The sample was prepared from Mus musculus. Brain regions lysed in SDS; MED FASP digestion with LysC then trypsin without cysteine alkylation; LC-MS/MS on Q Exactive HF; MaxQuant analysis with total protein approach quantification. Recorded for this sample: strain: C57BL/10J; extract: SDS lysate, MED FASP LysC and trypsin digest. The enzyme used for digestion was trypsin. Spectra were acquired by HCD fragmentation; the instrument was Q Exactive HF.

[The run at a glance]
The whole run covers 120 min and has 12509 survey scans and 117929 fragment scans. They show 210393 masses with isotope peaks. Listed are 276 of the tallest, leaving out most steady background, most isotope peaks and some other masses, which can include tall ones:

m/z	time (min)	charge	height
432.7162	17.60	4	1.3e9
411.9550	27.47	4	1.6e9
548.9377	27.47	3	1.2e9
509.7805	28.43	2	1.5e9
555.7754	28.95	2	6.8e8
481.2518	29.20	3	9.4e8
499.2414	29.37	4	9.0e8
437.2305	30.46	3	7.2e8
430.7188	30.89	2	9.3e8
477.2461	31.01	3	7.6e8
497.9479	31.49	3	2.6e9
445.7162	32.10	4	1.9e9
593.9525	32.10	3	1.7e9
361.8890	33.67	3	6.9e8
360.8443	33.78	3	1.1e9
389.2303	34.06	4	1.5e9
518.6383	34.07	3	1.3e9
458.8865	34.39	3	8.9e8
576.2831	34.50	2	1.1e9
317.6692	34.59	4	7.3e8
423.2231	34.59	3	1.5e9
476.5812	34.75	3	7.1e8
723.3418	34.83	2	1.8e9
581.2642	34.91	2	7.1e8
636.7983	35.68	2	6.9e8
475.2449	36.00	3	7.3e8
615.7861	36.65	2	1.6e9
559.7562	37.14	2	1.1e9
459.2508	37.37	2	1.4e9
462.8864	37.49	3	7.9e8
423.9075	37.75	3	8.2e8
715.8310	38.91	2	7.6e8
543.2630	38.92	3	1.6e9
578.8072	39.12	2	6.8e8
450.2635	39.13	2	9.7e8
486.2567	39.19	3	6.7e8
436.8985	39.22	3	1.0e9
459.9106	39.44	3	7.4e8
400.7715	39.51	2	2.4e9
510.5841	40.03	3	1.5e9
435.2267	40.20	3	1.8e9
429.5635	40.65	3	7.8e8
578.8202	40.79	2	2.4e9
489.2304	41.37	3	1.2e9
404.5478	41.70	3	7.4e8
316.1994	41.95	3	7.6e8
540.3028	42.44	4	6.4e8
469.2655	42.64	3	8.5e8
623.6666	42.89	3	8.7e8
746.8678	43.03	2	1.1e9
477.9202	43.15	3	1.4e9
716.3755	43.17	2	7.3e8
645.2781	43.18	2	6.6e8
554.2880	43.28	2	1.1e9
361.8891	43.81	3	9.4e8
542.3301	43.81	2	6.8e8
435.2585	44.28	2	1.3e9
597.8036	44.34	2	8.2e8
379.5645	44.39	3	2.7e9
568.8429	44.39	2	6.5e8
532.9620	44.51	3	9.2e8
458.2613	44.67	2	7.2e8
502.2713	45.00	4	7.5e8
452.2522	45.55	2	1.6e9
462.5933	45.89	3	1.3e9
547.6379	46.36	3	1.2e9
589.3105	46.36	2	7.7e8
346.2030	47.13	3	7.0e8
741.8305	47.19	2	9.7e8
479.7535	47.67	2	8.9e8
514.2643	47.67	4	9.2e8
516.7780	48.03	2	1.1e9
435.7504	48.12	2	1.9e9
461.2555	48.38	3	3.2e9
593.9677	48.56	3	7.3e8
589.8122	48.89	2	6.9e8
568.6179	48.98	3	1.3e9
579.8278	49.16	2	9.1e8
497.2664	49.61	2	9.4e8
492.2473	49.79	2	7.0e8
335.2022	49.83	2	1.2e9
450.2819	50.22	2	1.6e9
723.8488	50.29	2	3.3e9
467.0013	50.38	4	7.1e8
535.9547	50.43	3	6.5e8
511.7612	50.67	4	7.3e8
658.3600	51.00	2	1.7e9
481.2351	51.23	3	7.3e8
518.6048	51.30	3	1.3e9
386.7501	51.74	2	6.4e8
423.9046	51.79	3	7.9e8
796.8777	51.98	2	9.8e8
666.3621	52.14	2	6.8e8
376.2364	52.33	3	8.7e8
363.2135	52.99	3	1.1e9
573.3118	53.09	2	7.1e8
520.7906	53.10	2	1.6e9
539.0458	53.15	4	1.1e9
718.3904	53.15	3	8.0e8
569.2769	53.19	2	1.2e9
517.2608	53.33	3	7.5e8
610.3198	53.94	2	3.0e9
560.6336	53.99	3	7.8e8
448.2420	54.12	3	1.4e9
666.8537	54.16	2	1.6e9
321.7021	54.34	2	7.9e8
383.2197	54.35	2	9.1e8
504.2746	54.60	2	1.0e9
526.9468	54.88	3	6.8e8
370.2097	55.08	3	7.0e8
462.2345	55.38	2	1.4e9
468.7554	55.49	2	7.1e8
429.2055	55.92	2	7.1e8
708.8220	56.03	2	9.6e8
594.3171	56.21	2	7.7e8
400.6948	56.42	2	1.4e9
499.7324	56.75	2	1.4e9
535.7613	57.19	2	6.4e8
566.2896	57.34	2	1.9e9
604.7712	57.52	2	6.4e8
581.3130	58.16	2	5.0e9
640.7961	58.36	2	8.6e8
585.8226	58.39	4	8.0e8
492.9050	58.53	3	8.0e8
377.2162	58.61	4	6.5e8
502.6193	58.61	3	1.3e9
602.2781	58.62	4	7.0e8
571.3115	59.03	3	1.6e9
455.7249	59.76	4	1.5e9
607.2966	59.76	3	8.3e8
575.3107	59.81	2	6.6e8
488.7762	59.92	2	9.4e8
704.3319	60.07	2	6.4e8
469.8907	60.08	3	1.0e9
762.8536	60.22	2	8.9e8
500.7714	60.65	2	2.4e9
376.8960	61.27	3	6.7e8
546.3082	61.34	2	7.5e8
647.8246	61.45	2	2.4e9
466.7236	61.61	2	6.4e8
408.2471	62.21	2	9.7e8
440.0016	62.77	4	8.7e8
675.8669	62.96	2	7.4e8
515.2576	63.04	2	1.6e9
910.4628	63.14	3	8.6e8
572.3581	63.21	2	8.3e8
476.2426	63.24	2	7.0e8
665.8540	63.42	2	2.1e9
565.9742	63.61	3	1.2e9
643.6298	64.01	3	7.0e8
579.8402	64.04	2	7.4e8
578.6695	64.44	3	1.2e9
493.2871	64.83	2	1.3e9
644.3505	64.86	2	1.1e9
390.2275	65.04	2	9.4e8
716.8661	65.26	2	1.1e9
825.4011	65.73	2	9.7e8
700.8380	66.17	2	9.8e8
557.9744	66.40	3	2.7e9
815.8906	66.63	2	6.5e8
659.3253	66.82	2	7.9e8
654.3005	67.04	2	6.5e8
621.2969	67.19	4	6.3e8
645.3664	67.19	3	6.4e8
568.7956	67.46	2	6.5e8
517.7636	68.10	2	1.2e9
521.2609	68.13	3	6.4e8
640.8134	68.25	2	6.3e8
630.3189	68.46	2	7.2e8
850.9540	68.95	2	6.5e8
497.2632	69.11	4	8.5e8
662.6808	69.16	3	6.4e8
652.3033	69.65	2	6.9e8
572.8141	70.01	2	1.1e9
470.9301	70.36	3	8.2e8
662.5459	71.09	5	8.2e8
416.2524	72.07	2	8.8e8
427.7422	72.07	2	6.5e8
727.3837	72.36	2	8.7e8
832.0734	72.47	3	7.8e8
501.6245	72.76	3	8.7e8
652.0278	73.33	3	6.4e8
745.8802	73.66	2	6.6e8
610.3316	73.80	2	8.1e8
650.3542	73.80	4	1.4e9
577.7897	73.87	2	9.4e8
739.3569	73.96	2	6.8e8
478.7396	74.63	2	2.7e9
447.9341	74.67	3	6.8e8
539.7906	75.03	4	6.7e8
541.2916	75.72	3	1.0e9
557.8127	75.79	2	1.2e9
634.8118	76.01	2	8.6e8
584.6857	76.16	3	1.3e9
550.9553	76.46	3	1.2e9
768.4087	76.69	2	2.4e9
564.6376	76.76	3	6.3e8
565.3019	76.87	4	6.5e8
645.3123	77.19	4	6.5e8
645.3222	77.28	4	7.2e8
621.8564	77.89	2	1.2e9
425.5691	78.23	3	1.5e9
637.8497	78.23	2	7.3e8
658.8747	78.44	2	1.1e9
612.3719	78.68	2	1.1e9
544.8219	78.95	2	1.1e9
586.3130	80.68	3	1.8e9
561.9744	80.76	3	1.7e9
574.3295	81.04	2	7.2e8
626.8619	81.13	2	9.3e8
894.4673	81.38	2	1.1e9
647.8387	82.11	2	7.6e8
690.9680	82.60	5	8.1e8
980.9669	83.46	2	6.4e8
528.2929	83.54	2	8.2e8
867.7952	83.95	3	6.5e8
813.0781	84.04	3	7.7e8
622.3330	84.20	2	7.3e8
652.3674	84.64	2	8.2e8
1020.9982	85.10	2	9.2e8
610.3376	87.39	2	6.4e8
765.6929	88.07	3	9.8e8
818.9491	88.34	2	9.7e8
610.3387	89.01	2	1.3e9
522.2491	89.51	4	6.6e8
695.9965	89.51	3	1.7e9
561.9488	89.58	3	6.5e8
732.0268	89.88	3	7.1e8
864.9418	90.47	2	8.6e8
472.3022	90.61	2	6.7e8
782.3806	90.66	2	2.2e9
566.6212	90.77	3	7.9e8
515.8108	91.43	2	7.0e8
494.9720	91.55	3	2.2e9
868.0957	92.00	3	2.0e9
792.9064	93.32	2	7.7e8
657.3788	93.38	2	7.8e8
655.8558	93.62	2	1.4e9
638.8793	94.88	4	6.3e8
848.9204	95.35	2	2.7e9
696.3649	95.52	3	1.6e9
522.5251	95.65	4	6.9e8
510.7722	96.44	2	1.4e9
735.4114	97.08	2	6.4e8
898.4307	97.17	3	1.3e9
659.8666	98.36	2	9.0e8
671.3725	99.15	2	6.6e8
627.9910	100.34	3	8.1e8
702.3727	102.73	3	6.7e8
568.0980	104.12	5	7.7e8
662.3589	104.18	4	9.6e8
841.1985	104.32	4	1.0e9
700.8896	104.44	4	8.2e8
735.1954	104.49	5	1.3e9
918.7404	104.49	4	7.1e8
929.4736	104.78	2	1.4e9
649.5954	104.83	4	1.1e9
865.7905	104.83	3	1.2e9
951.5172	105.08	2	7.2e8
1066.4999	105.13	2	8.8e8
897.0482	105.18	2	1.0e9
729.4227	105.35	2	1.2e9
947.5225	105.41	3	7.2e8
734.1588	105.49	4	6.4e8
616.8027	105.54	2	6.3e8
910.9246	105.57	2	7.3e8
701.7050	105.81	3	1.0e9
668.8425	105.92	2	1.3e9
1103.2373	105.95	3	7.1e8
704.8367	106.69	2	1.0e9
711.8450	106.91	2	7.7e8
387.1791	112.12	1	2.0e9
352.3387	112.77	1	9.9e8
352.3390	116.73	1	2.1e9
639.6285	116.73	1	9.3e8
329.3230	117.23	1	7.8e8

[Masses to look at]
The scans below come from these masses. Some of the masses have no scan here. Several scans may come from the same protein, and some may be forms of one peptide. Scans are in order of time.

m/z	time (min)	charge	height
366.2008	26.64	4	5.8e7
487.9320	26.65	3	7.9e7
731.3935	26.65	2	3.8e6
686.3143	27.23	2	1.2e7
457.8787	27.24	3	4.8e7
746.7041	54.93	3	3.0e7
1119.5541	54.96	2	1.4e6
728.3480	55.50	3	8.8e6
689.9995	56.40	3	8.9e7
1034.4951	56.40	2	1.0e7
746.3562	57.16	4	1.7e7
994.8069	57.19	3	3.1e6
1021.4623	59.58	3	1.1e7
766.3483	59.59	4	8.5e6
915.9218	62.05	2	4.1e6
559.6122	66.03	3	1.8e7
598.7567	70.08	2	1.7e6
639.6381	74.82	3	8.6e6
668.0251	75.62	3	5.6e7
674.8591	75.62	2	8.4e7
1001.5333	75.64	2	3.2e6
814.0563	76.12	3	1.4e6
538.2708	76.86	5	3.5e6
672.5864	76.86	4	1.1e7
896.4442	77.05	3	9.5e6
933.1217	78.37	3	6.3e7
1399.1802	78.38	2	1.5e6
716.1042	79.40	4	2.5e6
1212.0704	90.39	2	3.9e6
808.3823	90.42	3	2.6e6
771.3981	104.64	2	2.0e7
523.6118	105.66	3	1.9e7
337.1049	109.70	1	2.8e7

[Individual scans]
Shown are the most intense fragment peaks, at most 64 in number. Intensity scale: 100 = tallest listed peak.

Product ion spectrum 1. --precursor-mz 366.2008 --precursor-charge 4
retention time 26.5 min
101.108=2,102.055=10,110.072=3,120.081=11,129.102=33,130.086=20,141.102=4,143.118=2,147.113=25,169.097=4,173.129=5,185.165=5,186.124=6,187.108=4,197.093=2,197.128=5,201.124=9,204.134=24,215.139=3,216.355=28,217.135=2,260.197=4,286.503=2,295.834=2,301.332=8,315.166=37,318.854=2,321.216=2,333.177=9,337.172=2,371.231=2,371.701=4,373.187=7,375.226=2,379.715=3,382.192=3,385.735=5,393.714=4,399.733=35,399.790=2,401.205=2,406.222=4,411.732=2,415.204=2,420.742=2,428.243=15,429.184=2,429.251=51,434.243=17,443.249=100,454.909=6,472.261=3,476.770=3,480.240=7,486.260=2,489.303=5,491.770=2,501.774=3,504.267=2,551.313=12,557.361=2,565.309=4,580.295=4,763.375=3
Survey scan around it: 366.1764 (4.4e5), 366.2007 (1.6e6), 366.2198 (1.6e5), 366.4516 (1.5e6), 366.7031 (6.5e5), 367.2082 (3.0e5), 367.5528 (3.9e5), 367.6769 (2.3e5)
Match: VLGRRSESPFEGK (prob. 0.99)
Source protein: Microtubule-associated protein 1B (Map1b, P14873)
Fragment matches: 147.113 y1; 204.134 y2; 333.177 y3; 480.240 y4; 454.909 y12+++; 399.733 b7++; 443.249 b8++; 295.834 b8+++; 565.309 b10++; 129.102 y1-H2O; 130.086 y1-NH3; 186.124 y2-H2O; 187.108 y2-NH3; 315.166 y3-H2O; 434.243 b8-H2O++; 185.165 a2; 101.108 imm(K); 102.055 imm(E); 120.081 imm(F)

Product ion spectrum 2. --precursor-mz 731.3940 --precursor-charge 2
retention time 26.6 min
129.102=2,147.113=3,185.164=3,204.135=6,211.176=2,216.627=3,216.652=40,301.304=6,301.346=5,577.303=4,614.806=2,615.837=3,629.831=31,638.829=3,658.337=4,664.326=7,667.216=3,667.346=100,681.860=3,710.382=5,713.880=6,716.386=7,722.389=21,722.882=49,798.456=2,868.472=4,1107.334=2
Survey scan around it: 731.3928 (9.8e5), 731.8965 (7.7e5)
Match: VLGRRSESPFEGK (prob. 0.90)
Source protein: Microtubule-associated protein 1B (Map1b, P14873)
Fragment matches: 147.113 y1; 204.135 y2; 577.303 y5; 664.326 y6; 681.860 y12++; 798.456 b7; 629.831 b11++; 658.337 b12++; 129.102 y1-H2O; 868.472 b8-NH3; 185.164 a2; 722.389 precursor-H2O++; 722.882 precursor-NH3++

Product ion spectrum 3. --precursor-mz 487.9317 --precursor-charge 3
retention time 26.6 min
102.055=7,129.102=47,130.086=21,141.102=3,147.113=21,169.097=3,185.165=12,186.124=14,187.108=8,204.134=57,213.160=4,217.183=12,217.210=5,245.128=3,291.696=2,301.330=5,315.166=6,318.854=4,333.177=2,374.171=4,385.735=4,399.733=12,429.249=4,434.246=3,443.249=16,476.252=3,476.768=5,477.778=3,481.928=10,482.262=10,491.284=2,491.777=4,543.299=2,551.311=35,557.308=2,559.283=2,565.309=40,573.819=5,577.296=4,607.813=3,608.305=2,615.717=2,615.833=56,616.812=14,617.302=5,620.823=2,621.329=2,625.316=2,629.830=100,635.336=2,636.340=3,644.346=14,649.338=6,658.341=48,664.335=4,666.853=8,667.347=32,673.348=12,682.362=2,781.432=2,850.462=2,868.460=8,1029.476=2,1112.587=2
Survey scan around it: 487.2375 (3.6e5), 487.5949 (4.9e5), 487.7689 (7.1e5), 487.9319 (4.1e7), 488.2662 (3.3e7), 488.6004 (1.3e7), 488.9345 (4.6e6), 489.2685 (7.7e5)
The same neutral mass as scan 2, at another charge and at about the same time. Shared peaks include that scan's b11++, b12++, y1, y2, y5 and y6.
Match: VLGRRSESPFEGK (prob. 0.99)
Source protein: Microtubule-associated protein 1B (Map1b, P14873)
Fragment matches: 147.113 y1; 204.134 y2; 333.177 y3; 577.296 y5; 664.335 y6; 625.316 y11++; 213.160 b2; 291.696 b5++; 399.733 b7++; 443.249 b8++; 491.777 b9++; 565.309 b10++; 629.830 b11++; 658.341 b12++; 129.102 y1-H2O; 130.086 y1-NH3; 186.124 y2-H2O; 187.108 y2-NH3; 315.166 y3-H2O; 559.283 y5-H2O; 673.348 y12-NH3++; 781.432 b7-NH3; 868.460 b8-NH3; 434.246 b8-H2O++; 1112.587 b10-NH3; 620.823 b11-H2O++; 649.338 b12-H2O++; 185.165 a2; 481.928 precursor-H2O+++; 245.128 internal-PF; 374.171 internal-PFE; 102.055 imm(E); 482.262 precursor-H2O+++ M+1; 621.329 b11-H2O++ M+1

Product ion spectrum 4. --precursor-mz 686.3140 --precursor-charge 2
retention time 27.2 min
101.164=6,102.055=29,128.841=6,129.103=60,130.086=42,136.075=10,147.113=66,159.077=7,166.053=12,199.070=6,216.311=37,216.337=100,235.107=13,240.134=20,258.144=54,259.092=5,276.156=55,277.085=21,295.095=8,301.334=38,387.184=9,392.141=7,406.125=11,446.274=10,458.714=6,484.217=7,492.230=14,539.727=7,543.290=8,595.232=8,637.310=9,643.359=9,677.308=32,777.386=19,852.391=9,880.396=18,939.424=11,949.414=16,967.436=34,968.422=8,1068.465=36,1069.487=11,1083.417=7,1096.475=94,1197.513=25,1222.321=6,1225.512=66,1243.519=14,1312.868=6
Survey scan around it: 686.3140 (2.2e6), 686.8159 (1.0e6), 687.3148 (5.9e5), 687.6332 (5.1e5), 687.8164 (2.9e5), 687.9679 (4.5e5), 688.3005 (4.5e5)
Match: SALRDAYCSEEK (prob. 0.99)
Source protein: Microtubule-associated protein 1B (Map1b, P14873)
Fragment matches: 147.113 y1; 276.156 y2; 492.230 y4; 595.232 y5; 159.077 b2; 543.290 b5; 777.386 b7; 880.396 b8; 967.436 b9; 484.217 b9++; 1096.475 b10; 1225.512 b11; 129.103 y1-H2O; 130.086 y1-NH3; 258.144 y2-H2O; 387.184 y3-H2O; 949.414 b9-H2O; 539.727 b10-H2O++; 1197.513 a11; 677.308 precursor-H2O++; 235.107 internal-AY; 259.092 internal-EE; 102.055 imm(E); 136.075 imm(Y)

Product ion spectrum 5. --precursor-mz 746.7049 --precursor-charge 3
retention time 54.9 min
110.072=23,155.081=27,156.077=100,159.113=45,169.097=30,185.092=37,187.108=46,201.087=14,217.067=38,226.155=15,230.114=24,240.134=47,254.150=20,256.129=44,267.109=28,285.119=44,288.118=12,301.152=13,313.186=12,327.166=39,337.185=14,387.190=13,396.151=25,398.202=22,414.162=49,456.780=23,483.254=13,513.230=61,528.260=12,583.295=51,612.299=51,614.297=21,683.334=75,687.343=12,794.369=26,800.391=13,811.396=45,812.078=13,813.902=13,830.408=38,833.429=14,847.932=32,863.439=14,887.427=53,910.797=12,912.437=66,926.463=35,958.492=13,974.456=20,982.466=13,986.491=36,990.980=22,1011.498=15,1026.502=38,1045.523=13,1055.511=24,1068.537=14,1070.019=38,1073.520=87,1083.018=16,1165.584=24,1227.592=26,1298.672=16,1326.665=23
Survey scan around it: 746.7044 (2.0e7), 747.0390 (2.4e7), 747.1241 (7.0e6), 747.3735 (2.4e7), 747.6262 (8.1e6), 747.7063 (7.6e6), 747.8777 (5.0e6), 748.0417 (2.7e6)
Match: VSAEGEARSVSPGVTQAVVEEH (prob. 0.99)
Source protein: Microtubule-associated protein 1B (Map1b, P14873)
Fragment matches: 156.077 y1; 285.119 y2; 414.162 y3; 513.230 y4; 612.299 y5; 683.334 y6; 811.396 y7; 912.437 y8; 1011.498 y9; 1068.537 y10; 1165.584 y11; 583.295 y11++; 833.429 y16++; 926.463 y18++; 990.980 y19++; 1026.502 y20++; 1070.019 y21++; 187.108 b2; 387.190 b4; 800.391 b8; 887.427 b9; 986.491 b10; 1073.520 b11; 1227.592 b13; 614.297 b13++; 1326.665 b14; 813.902 b17++; 863.439 b18++; 267.109 y2-H2O; 396.151 y3-H2O; 794.369 y7-NH3; 982.466 y19-NH3++; 169.097 b2-H2O; 240.134 b3-H2O; 1055.511 b11-H2O; 528.260 b11-H2O++; 159.113 a2; 958.492 a10; 1045.523 a11; 1298.672 a14; 155.081 internal-PG; 185.092 internal-SP; 201.087 internal-AE; 230.114 internal-TQ; 254.150 internal-PGV; 288.118 internal-SAE; 301.152 internal-TQA; 483.254 internal-PGVTQ; 110.072 imm(H)

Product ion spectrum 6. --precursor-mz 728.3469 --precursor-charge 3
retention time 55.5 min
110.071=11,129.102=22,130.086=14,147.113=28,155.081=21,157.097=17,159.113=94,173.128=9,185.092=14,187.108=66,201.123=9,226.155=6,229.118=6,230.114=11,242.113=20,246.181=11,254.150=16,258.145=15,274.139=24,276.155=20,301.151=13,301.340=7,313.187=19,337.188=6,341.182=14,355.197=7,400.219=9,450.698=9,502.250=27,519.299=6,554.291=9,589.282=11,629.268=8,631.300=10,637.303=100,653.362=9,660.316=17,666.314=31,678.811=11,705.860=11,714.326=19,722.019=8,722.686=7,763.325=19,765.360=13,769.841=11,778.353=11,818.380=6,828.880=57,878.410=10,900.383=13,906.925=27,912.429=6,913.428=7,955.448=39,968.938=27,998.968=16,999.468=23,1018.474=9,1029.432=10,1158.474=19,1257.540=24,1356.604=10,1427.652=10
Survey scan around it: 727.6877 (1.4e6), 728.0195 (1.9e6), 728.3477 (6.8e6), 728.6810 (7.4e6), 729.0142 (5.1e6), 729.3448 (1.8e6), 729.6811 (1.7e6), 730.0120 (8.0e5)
Match: SVSPGVTQAVVEEHCASPEEK (prob. 0.99)
Source protein: Microtubule-associated protein 1B (Map1b, P14873)
Fragment matches: 147.113 y1; 276.155 y2; 502.250 y4; 589.282 y5; 660.316 y6; 763.325 y7; 900.383 y8; 450.698 y8++; 1029.432 y9; 1158.474 y10; 1257.540 y11; 629.268 y11++; 1356.604 y12; 678.811 y12++; 1427.652 y13; 714.326 y13++; 778.353 y14++; 828.880 y15++; 878.410 y16++; 906.925 y17++; 955.448 y18++; 637.303 y18+++; 998.968 y19++; 666.314 y19+++; 187.108 b2; 274.139 b3; 129.102 y1-H2O; 130.086 y1-NH3; 258.145 y2-H2O; 769.841 y14-NH3++; 159.113 a2; 155.081 internal-PG; 157.097 internal-GV; 173.128 internal-VT-CO; 185.092 internal-SP; 201.123 internal-VT; 229.118 internal-VE; 230.114 internal-TQ; 242.113 internal-SPG; 254.150 internal-PGV; 301.151 internal-TQA; 341.182 internal-VSPG; 355.197 internal-PGVT; 400.219 internal-VTQA; 554.291 internal-PGVTQA; 110.071 imm(H); 999.468 y19++ M+1

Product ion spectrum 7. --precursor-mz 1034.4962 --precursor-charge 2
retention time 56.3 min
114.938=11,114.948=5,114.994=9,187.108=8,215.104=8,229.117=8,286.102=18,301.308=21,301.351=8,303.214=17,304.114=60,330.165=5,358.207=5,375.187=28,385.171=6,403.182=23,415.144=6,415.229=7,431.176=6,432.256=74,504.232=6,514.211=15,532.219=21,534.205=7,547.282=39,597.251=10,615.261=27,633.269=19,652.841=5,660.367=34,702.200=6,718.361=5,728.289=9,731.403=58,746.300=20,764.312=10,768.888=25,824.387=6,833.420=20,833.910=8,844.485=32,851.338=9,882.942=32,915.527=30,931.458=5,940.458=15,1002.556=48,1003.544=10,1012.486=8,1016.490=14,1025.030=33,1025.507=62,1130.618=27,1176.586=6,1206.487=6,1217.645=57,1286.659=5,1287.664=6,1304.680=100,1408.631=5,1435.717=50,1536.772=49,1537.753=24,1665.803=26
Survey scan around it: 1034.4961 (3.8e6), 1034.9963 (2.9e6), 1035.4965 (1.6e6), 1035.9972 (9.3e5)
Match: TSDVETMSSQSALALDERK (prob. 0.99)
Source protein: Microtubule-associated protein 1B (Map1b, P14873)
Fragment matches: 303.214 y2; 432.256 y3; 547.282 y4; 660.367 y5; 731.403 y6; 844.485 y7; 915.527 y8; 1002.556 y9; 1130.618 y10; 1217.645 y11; 1304.680 y12; 652.841 y12++; 1435.717 y13; 718.361 y13++; 1536.772 y14; 768.888 y14++; 1665.803 y15; 882.942 y16++; 940.458 y17++; 304.114 b3; 403.182 b4; 532.219 b5; 633.269 b6; 764.312 b7; 851.338 b8; 1408.631 b14; 415.229 y3-NH3; 1286.659 y12-H2O; 1287.664 y12-NH3; 931.458 y17-H2O++; 286.102 b3-H2O; 385.171 b4-H2O; 514.211 b5-H2O; 615.261 b6-H2O; 746.300 b7-H2O; 1206.487 b12-H2O; 375.187 a4; 504.232 a5; 187.108 internal-DV-CO; 215.104 internal-DV; 229.117 internal-VE; 330.165 internal-VET; 431.176 internal-SDVE

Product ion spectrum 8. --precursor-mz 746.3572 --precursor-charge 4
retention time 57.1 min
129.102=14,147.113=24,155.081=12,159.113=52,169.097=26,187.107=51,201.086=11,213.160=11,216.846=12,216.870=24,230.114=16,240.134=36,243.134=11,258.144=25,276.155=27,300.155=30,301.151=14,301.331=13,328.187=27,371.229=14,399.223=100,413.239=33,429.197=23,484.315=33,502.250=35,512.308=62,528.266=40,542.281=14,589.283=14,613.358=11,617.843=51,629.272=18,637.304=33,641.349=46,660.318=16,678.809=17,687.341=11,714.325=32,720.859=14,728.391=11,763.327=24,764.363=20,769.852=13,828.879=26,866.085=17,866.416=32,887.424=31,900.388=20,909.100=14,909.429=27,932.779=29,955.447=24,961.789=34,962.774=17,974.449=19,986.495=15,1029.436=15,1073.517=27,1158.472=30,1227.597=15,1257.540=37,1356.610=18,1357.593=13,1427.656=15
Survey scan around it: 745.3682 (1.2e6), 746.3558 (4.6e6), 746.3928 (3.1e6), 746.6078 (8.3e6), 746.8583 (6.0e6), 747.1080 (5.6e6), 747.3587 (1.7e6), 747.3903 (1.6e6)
Relative to scan 5, this peptide measures about 744.31 Da heavier. Shared peaks include scan 5's b2, b9, b10, b11 and b13. Moved by the same mass: scan 5's y1 to 900.388 (y8 here), y2 to 1029.436 (y9 here), y3 to 1158.472 (y10 here), y4 to 1257.540 (y11 here), y5 to 1356.610 (y12 here).
Match: VSAEGEARSVSPGVTQAVVEEHCASPEEK (prob. 0.99)
Source protein: Microtubule-associated protein 1B (Map1b, P14873)
Fragment matches: 147.113 y1; 276.155 y2; 502.250 y4; 589.283 y5; 660.318 y6; 763.327 y7; 900.388 y8; 1029.436 y9; 1158.472 y10; 1257.540 y11; 629.272 y11++; 1356.610 y12; 678.809 y12++; 1427.656 y13; 714.325 y13++; 828.879 y15++; 955.447 y18++; 637.304 y18+++; 866.085 y25+++; 909.100 y26+++; 932.779 y27+++; 961.789 y28+++; 187.107 b2; 258.144 b3; 887.424 b9; 986.495 b10; 1073.517 b11; 1227.597 b13; 129.102 y1-H2O; 769.852 y14-NH3++; 169.097 b2-H2O; 240.134 b3-H2O; 528.266 b11-H2O++; 159.113 a2; 155.081 internal-PG; 201.086 internal-AE; 230.114 internal-TQ; 301.151 internal-TQA; 328.187 internal-VVE; 399.223 internal-AVVE; 866.416 y25+++ M+1; 909.429 y26+++ M+1

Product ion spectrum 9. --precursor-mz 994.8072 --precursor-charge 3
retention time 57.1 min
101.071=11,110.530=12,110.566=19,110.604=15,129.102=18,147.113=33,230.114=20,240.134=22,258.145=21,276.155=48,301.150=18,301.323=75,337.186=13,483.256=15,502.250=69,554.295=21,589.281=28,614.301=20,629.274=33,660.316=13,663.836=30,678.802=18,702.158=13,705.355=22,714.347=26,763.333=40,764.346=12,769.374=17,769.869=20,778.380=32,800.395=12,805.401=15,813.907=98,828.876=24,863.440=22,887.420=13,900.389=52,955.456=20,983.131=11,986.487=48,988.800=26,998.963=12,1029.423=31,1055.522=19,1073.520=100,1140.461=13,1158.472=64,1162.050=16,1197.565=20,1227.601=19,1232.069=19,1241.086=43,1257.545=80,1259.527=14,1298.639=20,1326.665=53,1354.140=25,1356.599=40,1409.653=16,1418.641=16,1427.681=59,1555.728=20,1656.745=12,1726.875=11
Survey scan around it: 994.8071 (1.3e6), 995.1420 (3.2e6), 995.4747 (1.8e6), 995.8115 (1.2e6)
The same neutral mass as scan 8, in a different charge state and at about the same time. Shared peaks include scan 8's y9, y10, y11, y11++, y12, y12++, y15++ and y18++.
Match: VSAEGEARSVSPGVTQAVVEEHCASPEEK (prob. 0.99)
Source protein: Microtubule-associated protein 1B (Map1b, P14873)
Fragment matches: 147.113 y1; 276.155 y2; 502.250 y4; 589.281 y5; 660.316 y6; 763.333 y7; 900.389 y8; 1029.423 y9; 1158.472 y10; 1257.545 y11; 629.274 y11++; 1356.599 y12; 678.802 y12++; 1555.728 y14; 1656.745 y15; 828.876 y15++; 955.456 y18++; 998.963 y19++; 1298.639 y25++; 258.145 b3; 800.395 b8; 887.420 b9; 986.487 b10; 1073.520 b11; 1227.601 b13; 614.301 b13++; 1326.665 b14; 663.836 b14++; 714.347 b15++; 778.380 b16++; 813.907 b17++; 863.440 b18++; 1162.050 b23++; 1197.565 b24++; 1241.086 b25++; 1354.140 b27++; 1418.641 b28++; 129.102 y1-H2O; 1140.461 y10-H2O; 1409.653 y13-H2O; 240.134 b3-H2O; 1055.522 b11-H2O; 705.355 b15-H2O++; 769.374 b16-H2O++; 769.869 b16-NH3++; 805.401 b17-NH3++; 1232.069 b25-H2O++; 988.800 precursor-H2O+++; 230.114 internal-TQ; 301.150 internal-TQA; 483.256 internal-PGVTQ; 554.295 internal-PGVTQA; 101.071 imm(Q)

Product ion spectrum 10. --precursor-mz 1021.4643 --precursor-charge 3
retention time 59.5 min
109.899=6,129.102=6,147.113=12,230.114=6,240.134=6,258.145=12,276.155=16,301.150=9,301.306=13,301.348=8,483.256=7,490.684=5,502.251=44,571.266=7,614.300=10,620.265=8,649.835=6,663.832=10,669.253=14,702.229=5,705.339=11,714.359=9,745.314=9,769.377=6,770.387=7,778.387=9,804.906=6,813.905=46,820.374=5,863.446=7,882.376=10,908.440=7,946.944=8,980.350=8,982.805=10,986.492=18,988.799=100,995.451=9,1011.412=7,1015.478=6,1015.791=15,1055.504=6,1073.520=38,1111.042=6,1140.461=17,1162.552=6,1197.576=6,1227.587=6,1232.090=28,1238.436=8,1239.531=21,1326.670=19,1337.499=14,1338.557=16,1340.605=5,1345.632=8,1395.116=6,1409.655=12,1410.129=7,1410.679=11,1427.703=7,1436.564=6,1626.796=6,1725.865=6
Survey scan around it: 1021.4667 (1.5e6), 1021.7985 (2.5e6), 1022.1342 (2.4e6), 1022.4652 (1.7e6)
Relative to scan 9, this peptide measures about 79.97 Da heavier. Recurring here: that scan's b15++, b16++, b17++, b18++, b24++, y1, y2 and y4. Shifted by that mass: that scan's y5 to 669.253, y8 to 980.350, y10 to 1238.436, y11 to 1337.499, y12 to 1436.564.
Match: VSAEGEARSVSPGVTQAVVEEHCAS(+79.97)PEEK (prob. 0.98)
Source protein: Microtubule-associated protein 1B (Map1b, P14873)
Fragment matches: 147.113 y1; 276.155 y2; 502.251 y4; 669.253 y5; 980.350 y8; 490.684 y8++; 1238.436 y10; 1337.499 y11; 1436.564 y12; 995.451 y18++; 258.145 b3; 986.492 b10; 1073.520 b11; 1227.587 b13; 614.300 b13++; 1326.670 b14; 663.832 b14++; 1427.703 b15; 714.359 b15++; 778.387 b16++; 1626.796 b17; 813.905 b17++; 1725.865 b18; 863.446 b18++; 1197.576 b24++; 129.102 y1-H2O; 571.266 y5-H3PO4; 745.314 y7-H3PO4; 882.376 y8-H3PO4; 1011.412 y9-H3PO4; 1140.461 y10-H3PO4; 1239.531 y11-H3PO4; 620.265 y11-H3PO4++; 1409.655 y13-H3PO4; 240.134 b3-H2O; 1055.504 b11-H2O; 1410.679 b15-NH3; 769.377 b16-H2O++; 804.906 b17-H2O++; 1232.090 b25-H3PO4++; 988.799 precursor-H3PO4+++; 1015.478 precursor-H2O+++; 1015.791 precursor-NH3+++; 230.114 internal-TQ; 301.150 internal-TQA; 483.256 internal-PGVTQ

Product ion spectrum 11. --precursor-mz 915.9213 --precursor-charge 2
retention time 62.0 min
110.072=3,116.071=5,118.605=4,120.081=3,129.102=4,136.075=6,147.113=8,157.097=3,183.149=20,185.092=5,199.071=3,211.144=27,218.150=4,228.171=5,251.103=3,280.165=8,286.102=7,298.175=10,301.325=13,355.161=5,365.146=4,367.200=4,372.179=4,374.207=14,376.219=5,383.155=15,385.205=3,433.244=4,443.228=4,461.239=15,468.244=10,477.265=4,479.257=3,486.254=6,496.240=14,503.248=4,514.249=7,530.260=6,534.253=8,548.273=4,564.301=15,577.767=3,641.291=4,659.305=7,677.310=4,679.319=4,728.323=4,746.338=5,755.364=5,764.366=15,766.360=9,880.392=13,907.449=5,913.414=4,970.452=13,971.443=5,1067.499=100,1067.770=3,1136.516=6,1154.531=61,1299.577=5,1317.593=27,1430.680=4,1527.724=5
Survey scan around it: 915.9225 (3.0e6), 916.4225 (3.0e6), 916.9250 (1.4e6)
Match: ESSPLYSPGFSDSTSAAK (prob. 0.99)
Source protein: Microtubule-associated protein 1B (Map1b, P14873)
Fragment matches: 147.113 y1; 218.150 y2; 376.219 y4; 477.265 y5; 564.301 y6; 679.319 y7; 766.360 y8; 913.414 y9; 970.452 y10; 1067.499 y11; 534.253 y11++; 1154.531 y12; 577.767 y12++; 1317.593 y13; 659.305 y13++; 1430.680 y14; 1527.724 y15; 764.366 y15++; 514.249 b5; 677.310 b6; 129.102 y1-H2O; 1136.516 y12-H2O; 1299.577 y13-H2O; 755.364 y15-H2O++; 199.071 b2-H2O; 286.102 b3-H2O; 383.155 b4-H2O; 496.240 b5-H2O; 746.338 b7-H2O; 486.254 a5; 157.097 internal-SP-CO; 183.149 internal-PL-CO; 185.092 internal-SP; 211.144 internal-PL; 251.103 internal-YS; 280.165 internal-SPL-H2O; 298.175 internal-SPL; 374.207 internal-PLY; 385.205 internal-SSPL; 461.239 internal-SPLY; 120.081 imm(F); 136.075 imm(Y)

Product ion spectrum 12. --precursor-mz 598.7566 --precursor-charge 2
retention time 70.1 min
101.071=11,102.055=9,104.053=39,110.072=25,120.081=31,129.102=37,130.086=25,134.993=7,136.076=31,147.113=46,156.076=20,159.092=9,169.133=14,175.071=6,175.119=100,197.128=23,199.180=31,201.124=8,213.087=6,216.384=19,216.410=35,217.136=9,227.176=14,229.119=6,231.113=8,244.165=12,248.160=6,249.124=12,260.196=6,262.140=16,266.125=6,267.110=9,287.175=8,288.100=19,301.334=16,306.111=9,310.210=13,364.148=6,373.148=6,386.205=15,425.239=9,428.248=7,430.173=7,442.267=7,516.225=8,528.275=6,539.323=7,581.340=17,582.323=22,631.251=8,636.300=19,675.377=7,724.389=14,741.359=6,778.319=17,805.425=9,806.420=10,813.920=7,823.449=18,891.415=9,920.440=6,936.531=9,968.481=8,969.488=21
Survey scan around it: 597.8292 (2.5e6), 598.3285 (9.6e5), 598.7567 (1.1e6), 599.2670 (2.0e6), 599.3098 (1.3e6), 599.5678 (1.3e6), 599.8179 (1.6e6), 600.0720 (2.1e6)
Match: SSMLFDTMQH (prob. 0.95)
Source protein: Microtubule-associated protein 1B (Map1b, P14873)
Fragment matches: 156.076 y1; 516.225 y4; 631.251 y5; 778.319 y6; 891.415 y7; 175.071 b2; 306.111 b3; 266.125 y2-H2O; 267.110 y2-NH3; 288.100 b3-H2O; 364.148 internal-FDT; 101.071 imm(Q); 104.053 imm(M); 110.072 imm(H); 120.081 imm(F)

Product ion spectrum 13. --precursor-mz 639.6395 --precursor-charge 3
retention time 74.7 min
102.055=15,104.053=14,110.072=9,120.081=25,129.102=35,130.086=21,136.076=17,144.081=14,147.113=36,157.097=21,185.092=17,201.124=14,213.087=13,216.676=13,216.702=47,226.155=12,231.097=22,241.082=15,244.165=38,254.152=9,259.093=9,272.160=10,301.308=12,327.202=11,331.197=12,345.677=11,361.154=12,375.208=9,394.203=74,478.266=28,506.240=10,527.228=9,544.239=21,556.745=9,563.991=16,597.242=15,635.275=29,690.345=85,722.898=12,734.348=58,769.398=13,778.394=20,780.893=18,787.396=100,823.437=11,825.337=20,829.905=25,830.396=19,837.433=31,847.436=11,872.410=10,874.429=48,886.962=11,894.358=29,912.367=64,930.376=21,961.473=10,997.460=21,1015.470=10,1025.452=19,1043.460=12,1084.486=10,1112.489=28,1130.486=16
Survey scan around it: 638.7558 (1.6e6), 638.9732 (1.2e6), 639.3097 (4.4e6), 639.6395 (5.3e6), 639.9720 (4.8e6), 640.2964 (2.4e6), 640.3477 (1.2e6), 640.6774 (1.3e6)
Match: EECPRPMSISPPDFSPK (prob. 0.90)
Source protein: Microtubule-associated protein 1B (Map1b, P14873)
Fragment matches: 147.113 y1; 244.165 y2; 331.197 y3; 478.266 y4; 690.345 y6; 345.677 y6++; 787.396 y7; 394.203 y7++; 874.429 y8; 778.394 y14++; 829.905 y15++; 259.093 b2; 930.376 b8; 1043.460 b9; 1130.486 b10; 129.102 y1-H2O; 130.086 y1-NH3; 226.155 y2-H2O; 157.097 y3-H2O++; 241.082 b2-H2O; 597.242 b5-H2O; 825.337 b7-H2O; 912.367 b8-H2O; 1025.452 b9-H2O; 1112.489 b10-H2O; 556.745 b10-H2O++; 102.055 a1; 231.097 a2; 1015.470 a9; 185.092 internal-SP; 201.124 internal-SI; 213.087 internal-PD; 544.239 internal-PPDFS; 104.053 imm(M); 120.081 imm(F)
Looks chimeric with: EGMNIVEAMER, 2+, precursor 639.79. Ions: 506.240 y4; 734.348 y6; 847.436 y7; 961.473 y8

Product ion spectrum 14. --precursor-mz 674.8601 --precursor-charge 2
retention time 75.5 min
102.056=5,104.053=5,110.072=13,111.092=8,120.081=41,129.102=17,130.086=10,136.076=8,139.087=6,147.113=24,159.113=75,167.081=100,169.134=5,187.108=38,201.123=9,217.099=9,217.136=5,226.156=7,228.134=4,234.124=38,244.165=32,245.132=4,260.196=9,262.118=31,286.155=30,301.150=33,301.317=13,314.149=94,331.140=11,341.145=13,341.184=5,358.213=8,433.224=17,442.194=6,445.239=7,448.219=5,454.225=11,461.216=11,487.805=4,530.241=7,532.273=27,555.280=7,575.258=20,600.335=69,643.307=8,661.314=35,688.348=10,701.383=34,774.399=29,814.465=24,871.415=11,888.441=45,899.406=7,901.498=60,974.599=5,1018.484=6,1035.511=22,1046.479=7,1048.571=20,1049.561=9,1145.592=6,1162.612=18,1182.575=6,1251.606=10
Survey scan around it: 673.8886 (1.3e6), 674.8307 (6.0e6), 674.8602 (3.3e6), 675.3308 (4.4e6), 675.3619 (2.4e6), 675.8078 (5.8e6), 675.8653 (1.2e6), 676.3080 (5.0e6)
Match: SVNFSLTPNEIK (prob. 0.99)
Source protein: Microtubule-associated protein 1B (Map1b, P14873)
Fragment matches: 147.113 y1; 260.196 y2; 600.335 y5; 701.383 y6; 814.465 y7; 901.498 y8; 1048.571 y9; 1162.612 y10; 187.108 b2; 301.150 b3; 448.219 b4; 129.102 y1-H2O; 130.086 y1-NH3; 1145.592 y10-NH3; 159.113 a2; 341.145 internal-PNE; 442.194 internal-TPNE; 102.056 imm(E); 120.081 imm(F)

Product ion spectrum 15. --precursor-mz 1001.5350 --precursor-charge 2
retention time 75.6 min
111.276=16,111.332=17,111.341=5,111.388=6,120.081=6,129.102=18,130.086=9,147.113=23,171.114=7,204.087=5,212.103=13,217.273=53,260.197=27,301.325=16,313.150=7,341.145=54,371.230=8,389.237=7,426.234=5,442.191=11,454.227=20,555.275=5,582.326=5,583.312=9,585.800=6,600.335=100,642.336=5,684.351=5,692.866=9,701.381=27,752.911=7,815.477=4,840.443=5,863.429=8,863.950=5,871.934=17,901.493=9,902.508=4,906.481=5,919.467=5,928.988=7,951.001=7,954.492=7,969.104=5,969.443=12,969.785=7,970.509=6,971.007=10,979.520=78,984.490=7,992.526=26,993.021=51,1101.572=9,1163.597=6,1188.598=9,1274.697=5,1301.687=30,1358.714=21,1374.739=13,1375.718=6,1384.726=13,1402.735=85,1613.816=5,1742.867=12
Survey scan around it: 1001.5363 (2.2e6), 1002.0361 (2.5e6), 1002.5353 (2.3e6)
Compared with scan 14, the neutral mass is about 653.35 Da heavier. Shared peaks include scan 14's y1, y2, y5, y6 and y8. Shifted by that mass: that scan's b2 to 840.443 (b8 here), b3 to 954.492 (b9 here), b4 to 1101.572 (b10 here).
Match: TPLGERSVNFSLTPNEIK (prob. 0.99)
Source protein: Microtubule-associated protein 1B (Map1b, P14873)
Fragment matches: 147.113 y1; 260.197 y2; 389.237 y3; 600.335 y5; 701.381 y6; 901.493 y8; 752.911 y13++; 951.001 y17++; 840.443 b8; 954.492 b9; 1101.572 b10; 1188.598 b11; 1301.687 b12; 1402.735 b13; 1613.816 b15; 1742.867 b16; 871.934 b16++; 129.102 y1-H2O; 130.086 y1-NH3; 371.230 y3-H2O; 582.326 y5-H2O; 583.312 y5-NH3; 684.351 y6-NH3; 585.800 b11-H2O++; 642.336 b12-H2O++; 1384.726 b13-H2O; 692.866 b13-H2O++; 863.429 b16-NH3++; 919.467 b17-H2O++; 171.114 a2; 1374.739 a13; 992.526 precursor-H2O++; 993.021 precursor-NH3++; 212.103 internal-PN; 313.150 internal-TPN; 341.145 internal-PNE; 426.234 internal-LTPN; 442.191 internal-TPNE; 454.227 internal-PNEI; 120.081 imm(F)

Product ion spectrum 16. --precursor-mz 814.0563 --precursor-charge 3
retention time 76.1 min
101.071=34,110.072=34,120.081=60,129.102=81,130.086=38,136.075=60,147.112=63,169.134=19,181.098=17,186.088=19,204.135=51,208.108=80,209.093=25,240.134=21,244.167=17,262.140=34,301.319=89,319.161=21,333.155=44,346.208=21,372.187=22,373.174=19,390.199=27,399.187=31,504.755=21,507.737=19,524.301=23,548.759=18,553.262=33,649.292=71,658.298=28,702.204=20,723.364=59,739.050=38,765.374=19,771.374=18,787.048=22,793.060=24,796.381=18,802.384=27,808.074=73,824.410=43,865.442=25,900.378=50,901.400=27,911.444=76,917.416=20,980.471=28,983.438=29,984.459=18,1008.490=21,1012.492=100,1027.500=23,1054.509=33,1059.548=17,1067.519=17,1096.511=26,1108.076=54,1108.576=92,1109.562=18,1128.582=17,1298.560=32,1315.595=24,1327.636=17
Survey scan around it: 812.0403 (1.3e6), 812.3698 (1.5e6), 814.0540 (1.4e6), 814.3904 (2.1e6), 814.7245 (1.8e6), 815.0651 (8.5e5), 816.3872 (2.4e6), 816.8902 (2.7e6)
Match: QGFPDRESPVSDLTSTGLYQDK (prob. 0.99)
Source protein: Microtubule-associated protein 1B (Map1b, P14873)
Fragment matches: 147.112 y1; 262.140 y2; 390.199 y3; 553.262 y4; 723.364 y6; 824.410 y7; 911.444 y8; 1012.492 y9; 1327.636 y12; 1054.509 y19++; 771.374 y21+++; 186.088 b2; 333.155 b3; 917.416 b8; 507.737 b9++; 1315.595 b12; 658.298 b12++; 765.374 b14++; 129.102 y1-H2O; 130.086 y1-NH3; 372.187 y3-H2O; 373.174 y3-NH3; 900.378 b8-NH3; 1096.511 b10-NH3; 548.759 b10-NH3++; 1298.560 b12-NH3; 649.292 b12-H2O++; 101.071 a1; 399.187 internal-PVSD; 120.081 imm(F); 136.075 imm(Y)

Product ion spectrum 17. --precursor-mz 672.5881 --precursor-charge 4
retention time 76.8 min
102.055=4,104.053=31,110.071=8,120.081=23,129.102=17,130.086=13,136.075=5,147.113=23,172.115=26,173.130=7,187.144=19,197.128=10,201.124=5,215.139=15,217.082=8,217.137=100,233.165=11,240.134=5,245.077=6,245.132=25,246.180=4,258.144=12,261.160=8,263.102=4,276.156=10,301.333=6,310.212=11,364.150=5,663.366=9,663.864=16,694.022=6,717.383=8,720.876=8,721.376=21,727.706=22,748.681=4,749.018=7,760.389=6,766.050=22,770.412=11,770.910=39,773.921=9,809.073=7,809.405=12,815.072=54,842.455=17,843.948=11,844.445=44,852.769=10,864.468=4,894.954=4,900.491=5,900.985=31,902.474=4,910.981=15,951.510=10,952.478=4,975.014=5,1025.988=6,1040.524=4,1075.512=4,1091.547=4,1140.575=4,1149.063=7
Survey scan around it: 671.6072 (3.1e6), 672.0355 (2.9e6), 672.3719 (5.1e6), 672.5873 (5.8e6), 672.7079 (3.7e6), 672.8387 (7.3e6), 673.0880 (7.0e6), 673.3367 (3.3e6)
Match: MLFDTMQHHLALNRDLTTSSVEK (prob. 0.99)
Source protein: Microtubule-associated protein 1B (Map1b, P14873)
Fragment matches: 147.113 y1; 276.156 y2; 864.468 y8; 717.383 y13++; 773.921 y14++; 842.455 y15++; 910.981 y16++; 975.014 y17++; 1040.524 y18++; 694.022 y18+++; 727.706 y19+++; 766.050 y20+++; 815.072 y21+++; 852.769 y22+++; 245.132 b2; 129.102 y1-H2O; 130.086 y1-NH3; 258.144 y2-H2O; 902.474 y16-NH3++; 217.137 a2; 187.144 internal-LT-CO; 197.128 internal-LT-H2O; 215.139 internal-LT; 217.082 internal-DT; 233.165 internal-LF-CO; 261.160 internal-LF; 263.102 internal-FD; 364.150 internal-FDT; 102.055 imm(E); 104.053 imm(M); 110.071 imm(H); 120.081 imm(F)

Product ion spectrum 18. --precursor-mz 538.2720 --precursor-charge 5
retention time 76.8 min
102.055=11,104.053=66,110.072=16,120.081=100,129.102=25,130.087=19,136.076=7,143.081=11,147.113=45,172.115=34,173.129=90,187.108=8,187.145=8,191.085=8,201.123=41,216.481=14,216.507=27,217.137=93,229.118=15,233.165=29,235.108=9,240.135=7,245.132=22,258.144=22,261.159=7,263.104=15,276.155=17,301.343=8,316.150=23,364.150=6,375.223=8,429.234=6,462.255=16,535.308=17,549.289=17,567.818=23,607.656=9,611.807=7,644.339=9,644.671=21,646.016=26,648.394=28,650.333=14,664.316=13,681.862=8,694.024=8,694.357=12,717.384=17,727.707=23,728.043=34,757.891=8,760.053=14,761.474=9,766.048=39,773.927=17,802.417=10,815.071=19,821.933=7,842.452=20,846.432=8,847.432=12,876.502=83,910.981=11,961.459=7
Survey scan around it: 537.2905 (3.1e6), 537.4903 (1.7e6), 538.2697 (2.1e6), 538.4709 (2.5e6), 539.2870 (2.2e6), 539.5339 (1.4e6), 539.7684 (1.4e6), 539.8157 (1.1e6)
Same neutral mass as scan 17, at another charge and at about the same time. Shared peaks include that scan's y13++, y14++, y15++, y16++, y18+++, y19+++, y20+++ and y21+++.
Match: MLFDTMQHHLALNRDLTTSSVEK (prob. 0.99)
Source protein: Microtubule-associated protein 1B (Map1b, P14873)
Fragment matches: 147.113 y1; 276.155 y2; 375.223 y3; 462.255 y4; 549.289 y5; 650.333 y6; 681.862 y12++; 717.384 y13++; 773.927 y14++; 842.452 y15++; 910.981 y16++; 607.656 y16+++; 694.024 y18+++; 727.707 y19+++; 766.048 y20+++; 815.071 y21+++; 245.132 b2; 129.102 y1-H2O; 130.087 y1-NH3; 258.144 y2-H2O; 847.432 y8-NH3; 217.137 a2; 187.108 internal-SV; 201.123 internal-DL-CO; 229.118 internal-DL; 233.165 internal-LF-CO; 235.108 internal-FD-CO; 261.159 internal-LF; 263.104 internal-FD; 316.150 internal-SVE; 364.150 internal-FDT; 102.055 imm(E); 104.053 imm(M); 110.072 imm(H); 120.081 imm(F); 694.357 y18+++ M+1; 728.043 y19+++ M+1

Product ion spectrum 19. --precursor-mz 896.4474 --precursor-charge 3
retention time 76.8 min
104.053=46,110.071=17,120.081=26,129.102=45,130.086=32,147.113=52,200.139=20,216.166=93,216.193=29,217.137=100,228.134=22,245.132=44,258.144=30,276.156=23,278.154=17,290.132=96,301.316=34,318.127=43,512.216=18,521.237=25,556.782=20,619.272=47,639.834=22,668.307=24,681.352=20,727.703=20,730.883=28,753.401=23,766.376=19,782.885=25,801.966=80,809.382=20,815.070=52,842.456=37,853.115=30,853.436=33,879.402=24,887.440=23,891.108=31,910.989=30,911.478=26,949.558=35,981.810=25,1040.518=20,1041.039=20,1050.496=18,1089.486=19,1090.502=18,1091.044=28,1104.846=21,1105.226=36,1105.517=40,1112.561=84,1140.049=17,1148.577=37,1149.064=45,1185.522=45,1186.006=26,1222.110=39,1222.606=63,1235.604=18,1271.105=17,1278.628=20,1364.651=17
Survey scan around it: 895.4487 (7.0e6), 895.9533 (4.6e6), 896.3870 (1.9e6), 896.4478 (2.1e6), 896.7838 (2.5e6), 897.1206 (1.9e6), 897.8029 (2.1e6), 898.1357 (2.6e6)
Same neutral mass as scan 17, at another charge and at about the same time. Shared peaks include that scan's b2, y1, y2, y15++, y16++, y18++ and y21+++.
Match: MLFDTMQHHLALNRDLTTSSVEK (prob. 0.90)
Source protein: Microtubule-associated protein 1B (Map1b, P14873)
Fragment matches: 147.113 y1; 276.156 y2; 842.456 y15++; 910.989 y16++; 1040.518 y18++; 1091.044 y19++; 1148.577 y20++; 1222.110 y21++; 815.070 y21+++; 1278.628 y22++; 245.132 b2; 1271.105 b22++; 129.102 y1-H2O; 130.086 y1-NH3; 258.144 y2-H2O; 1140.049 y20-NH3++; 619.272 b10-NH3++; 217.137 a2; 104.053 imm(M); 110.071 imm(H); 120.081 imm(F); 1222.606 y21++ M+1

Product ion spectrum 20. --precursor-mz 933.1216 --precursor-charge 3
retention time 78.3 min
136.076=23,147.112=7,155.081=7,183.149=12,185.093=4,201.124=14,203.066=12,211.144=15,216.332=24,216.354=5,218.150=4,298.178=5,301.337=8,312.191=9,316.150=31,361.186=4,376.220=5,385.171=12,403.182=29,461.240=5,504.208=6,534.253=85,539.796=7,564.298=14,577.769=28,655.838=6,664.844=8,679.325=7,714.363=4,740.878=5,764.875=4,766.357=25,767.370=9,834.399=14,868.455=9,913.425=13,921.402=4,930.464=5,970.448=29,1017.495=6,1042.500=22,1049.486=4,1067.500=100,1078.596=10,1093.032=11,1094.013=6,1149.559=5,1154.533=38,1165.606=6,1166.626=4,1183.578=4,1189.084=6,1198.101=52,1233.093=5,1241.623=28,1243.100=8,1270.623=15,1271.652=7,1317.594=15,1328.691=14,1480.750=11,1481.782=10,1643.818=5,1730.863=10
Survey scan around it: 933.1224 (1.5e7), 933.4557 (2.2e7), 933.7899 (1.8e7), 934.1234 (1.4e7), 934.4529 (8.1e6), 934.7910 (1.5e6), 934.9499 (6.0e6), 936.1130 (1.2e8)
Against scan 11, this peptide measures about 966.51 Da heavier. The peaks in common include that scan's y8, y9, y10, y11, y11++, y12, y12++ and y13. Moved by the same mass: that scan's b5 to 1480.750 (b14 here), b6 to 1643.818 (b15 here).
Match: SDISPLTPRESSPLYSPGFSDSTSAAK (prob. 0.99)
Source protein: Microtubule-associated protein 1B (Map1b, P14873)
Fragment matches: 147.112 y1; 218.150 y2; 376.220 y4; 564.298 y6; 679.325 y7; 766.357 y8; 913.425 y9; 970.448 y10; 1067.500 y11; 534.253 y11++; 1154.533 y12; 577.769 y12++; 1317.594 y13; 1042.500 y20++; 1093.032 y21++; 1149.559 y22++; 1198.101 y23++; 1241.623 y24++; 203.066 b2; 316.150 b3; 403.182 b4; 714.363 b7; 1183.578 b11; 1270.623 b12; 1480.750 b14; 740.878 b14++; 1643.818 b15; 1730.863 b16; 201.124 y2-NH3; 1049.486 y11-H2O; 1189.084 y23-H2O++; 1233.093 y24-NH3++; 385.171 b4-H2O; 155.081 internal-PG; 183.149 internal-PL-CO; 185.093 internal-SP; 211.144 internal-PL; 298.178 internal-ISP; 312.191 internal-PLT; 461.240 internal-SPLY; 504.208 internal-PGFSD; 136.076 imm(Y)

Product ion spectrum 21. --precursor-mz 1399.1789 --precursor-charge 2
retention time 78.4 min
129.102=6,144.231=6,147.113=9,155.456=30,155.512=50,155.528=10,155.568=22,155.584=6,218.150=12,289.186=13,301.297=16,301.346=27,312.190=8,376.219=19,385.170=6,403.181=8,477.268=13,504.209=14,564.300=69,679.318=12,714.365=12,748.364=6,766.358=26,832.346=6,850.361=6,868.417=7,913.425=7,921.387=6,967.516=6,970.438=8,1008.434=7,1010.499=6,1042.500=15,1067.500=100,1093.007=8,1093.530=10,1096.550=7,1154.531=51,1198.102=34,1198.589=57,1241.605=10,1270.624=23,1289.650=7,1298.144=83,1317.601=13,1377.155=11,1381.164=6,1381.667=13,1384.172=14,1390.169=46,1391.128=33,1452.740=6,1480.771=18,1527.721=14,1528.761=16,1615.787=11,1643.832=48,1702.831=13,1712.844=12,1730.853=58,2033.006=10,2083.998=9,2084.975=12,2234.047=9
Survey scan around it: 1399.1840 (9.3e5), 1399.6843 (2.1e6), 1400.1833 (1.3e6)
The same neutral mass as scan 20, at another charge and at about the same time. Shared peaks include scan 20's y9, y10, y11, y12, y13, y20++, y23++ and y24++.
Match: SDISPLTPRESSPLYSPGFSDSTSAAK (prob. 0.99)
Source protein: Microtubule-associated protein 1B (Map1b, P14873)
Fragment matches: 147.113 y1; 218.150 y2; 289.186 y3; 376.219 y4; 477.268 y5; 564.300 y6; 679.318 y7; 766.358 y8; 913.425 y9; 970.438 y10; 1067.500 y11; 1154.531 y12; 1317.601 y13; 1527.721 y15; 2083.998 y20; 1042.500 y20++; 1093.007 y21++; 1198.102 y23++; 1241.605 y24++; 1298.144 y25++; 403.181 b4; 714.365 b7; 967.516 b9; 1096.550 b10; 1270.624 b12; 1480.771 b14; 1643.832 b15; 1730.853 b16; 2234.047 b21; 129.102 y1-H2O; 1289.650 y25-NH3++; 385.170 b4-H2O; 1712.844 b16-H2O; 1390.169 precursor-H2O++; 312.190 internal-PLT; 504.209 internal-PGFSD

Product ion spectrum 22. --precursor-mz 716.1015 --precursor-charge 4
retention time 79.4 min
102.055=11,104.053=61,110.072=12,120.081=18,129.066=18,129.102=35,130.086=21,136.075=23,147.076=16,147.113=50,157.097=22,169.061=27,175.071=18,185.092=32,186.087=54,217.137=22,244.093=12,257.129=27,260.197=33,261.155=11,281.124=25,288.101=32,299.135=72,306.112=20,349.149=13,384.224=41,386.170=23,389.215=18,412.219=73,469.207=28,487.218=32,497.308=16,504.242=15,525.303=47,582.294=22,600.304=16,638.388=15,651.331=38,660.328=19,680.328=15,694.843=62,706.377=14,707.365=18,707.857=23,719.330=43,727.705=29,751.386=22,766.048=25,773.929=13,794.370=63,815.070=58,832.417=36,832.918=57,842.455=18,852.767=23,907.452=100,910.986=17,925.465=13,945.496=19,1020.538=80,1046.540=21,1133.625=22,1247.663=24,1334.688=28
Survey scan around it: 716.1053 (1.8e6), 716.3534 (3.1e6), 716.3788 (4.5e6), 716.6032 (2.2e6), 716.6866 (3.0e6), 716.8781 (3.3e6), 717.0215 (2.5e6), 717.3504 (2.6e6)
Compared with scan 18, the neutral mass is about 174.05 Da heavier. Shared peaks include that scan's y1, y14++, y15++, y16++, y19+++, y20+++ and y21+++.
Match: SSMLFDTMQHHLALNRDLTTSSVEK (prob. 0.90)
Source protein: Microtubule-associated protein 1B (Map1b, P14873)
Fragment matches: 147.113 y1; 751.386 y7; 773.929 y14++; 842.455 y15++; 910.986 y16++; 727.705 y19+++; 766.048 y20+++; 815.070 y21+++; 852.767 y22+++; 925.465 y24+++; 175.071 b2; 306.112 b3; 129.102 y1-H2O; 130.086 y1-NH3; 288.101 b3-H2O; 147.076 a2; 102.055 imm(E); 104.053 imm(M); 110.072 imm(H); 120.081 imm(F)

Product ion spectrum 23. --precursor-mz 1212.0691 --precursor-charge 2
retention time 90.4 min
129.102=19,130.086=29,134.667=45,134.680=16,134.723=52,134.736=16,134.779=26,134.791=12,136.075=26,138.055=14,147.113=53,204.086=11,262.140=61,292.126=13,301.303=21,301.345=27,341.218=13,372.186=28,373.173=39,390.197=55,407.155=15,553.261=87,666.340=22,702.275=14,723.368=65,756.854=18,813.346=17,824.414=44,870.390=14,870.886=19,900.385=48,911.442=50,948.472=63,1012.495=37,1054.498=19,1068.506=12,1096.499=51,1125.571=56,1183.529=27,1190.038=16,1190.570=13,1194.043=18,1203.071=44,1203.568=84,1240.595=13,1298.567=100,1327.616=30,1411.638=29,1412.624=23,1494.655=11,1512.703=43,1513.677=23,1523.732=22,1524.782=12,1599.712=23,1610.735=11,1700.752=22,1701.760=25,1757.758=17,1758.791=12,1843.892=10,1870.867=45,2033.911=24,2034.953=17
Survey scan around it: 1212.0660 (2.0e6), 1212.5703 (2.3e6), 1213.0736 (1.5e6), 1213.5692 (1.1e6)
Relative to scan 16, the neutral mass is about 17.02 Da lighter. Recurring here: scan 16's y3, y4, y6, y7, y8, y9, y12 and y19++. Moved by the same mass, divided by the ion's charge: scan 16's b8 to 900.385, b12 to 1298.567, b14++ to 756.854.
Match: (-17.03)-QGFPDRESPVSDLTSTGLYQDK (prob. 0.99)
Source protein: Microtubule-associated protein 1B (Map1b, P14873)
Fragment matches: 147.113 y1; 262.140 y2; 390.197 y3; 553.261 y4; 666.340 y5; 723.368 y6; 824.414 y7; 911.442 y8; 1012.495 y9; 1125.571 y10; 1240.595 y11; 1327.616 y12; 1523.732 y14; 948.472 y17++; 1054.498 y19++; 813.346 b7; 900.385 b8; 1096.499 b10; 1183.529 b11; 1298.567 b12; 1411.638 b13; 1512.703 b14; 756.854 b14++; 1599.712 b15; 1700.752 b16; 1757.758 b17; 1870.867 b18; 2033.911 b19; 129.102 y1-H2O; 130.086 y1-NH3; 372.186 y3-H2O; 373.173 y3-NH3; 1494.655 b14-H2O; 870.390 b17-H2O++; 870.886 b17-NH3++; 1068.506 a10; 1203.071 precursor-H2O++; 1203.568 precursor-NH3++; 292.126 internal-YQ; 407.155 internal-YQD; 136.075 imm(Y); 1701.760 b16 M+1

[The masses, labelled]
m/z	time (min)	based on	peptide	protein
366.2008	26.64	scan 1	VLGRRSESPFEGK	Map1b
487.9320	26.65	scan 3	VLGRRSESPFEGK	Map1b
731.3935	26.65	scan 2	VLGRRSESPFEGK	Map1b
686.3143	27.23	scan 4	SALRDAYCSEEK	Map1b
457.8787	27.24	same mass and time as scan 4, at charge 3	SALRDAYCSEEK	Map1b
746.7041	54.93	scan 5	VSAEGEARSVSPGVTQAVVEEH	Map1b
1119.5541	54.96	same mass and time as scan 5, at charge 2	VSAEGEARSVSPGVTQAVVEEH	Map1b
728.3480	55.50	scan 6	SVSPGVTQAVVEEHCASPEEK	Map1b
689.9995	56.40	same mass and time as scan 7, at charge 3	TSDVETMSSQSALALDERK	Map1b
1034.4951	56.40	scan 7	TSDVETMSSQSALALDERK	Map1b
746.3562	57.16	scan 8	VSAEGEARSVSPGVTQAVVEEHCASPEEK	Map1b
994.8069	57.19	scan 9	VSAEGEARSVSPGVTQAVVEEHCASPEEK	Map1b
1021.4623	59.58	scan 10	VSAEGEARSVSPGVTQAVVEEHCAS(+79.97)PEEK	Map1b
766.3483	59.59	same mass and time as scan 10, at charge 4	VSAEGEARSVSPGVTQAVVEEHCAS(+79.97)PEEK	Map1b
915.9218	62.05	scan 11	ESSPLYSPGFSDSTSAAK	Map1b
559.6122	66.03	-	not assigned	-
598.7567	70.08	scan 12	SSMLFDTMQH	Map1b
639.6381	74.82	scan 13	EECPRPMSISPPDFSPK	Map1b
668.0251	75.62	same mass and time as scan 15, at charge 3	TPLGERSVNFSLTPNEIK	Map1b
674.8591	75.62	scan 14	SVNFSLTPNEIK	Map1b
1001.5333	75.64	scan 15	TPLGERSVNFSLTPNEIK	Map1b
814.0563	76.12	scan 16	QGFPDRESPVSDLTSTGLYQDK	Map1b
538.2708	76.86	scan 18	MLFDTMQHHLALNRDLTTSSVEK	Map1b
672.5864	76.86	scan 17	MLFDTMQHHLALNRDLTTSSVEK	Map1b
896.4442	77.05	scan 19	MLFDTMQHHLALNRDLTTSSVEK	Map1b
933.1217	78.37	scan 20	SDISPLTPRESSPLYSPGFSDSTSAAK	Map1b
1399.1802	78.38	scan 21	SDISPLTPRESSPLYSPGFSDSTSAAK	Map1b
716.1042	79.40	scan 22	SSMLFDTMQHHLALNRDLTTSSVEK	Map1b
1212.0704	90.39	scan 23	(-17.03)-QGFPDRESPVSDLTSTGLYQDK	Map1b
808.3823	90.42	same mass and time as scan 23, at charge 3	(-17.03)-QGFPDRESPVSDLTSTGLYQDK	Map1b
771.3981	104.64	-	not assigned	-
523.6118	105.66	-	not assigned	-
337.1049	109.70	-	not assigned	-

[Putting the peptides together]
- Scans 1, 2, 3, 4, 5, 6, 7, 8, 9, 10, 11, 12, 13, 14, 15, 16, 17, 18, 19, 20, 21, 22 and 23: 15 peptides of Microtubule-associated protein 1B (Map1b, P14873). These scans cover residues 1217-1228, 1265-1311, 1415-1427, 1431-1452, 1473-1491, 1607-1623, 1778-1804 and 1830-1854 of its 2464 residues.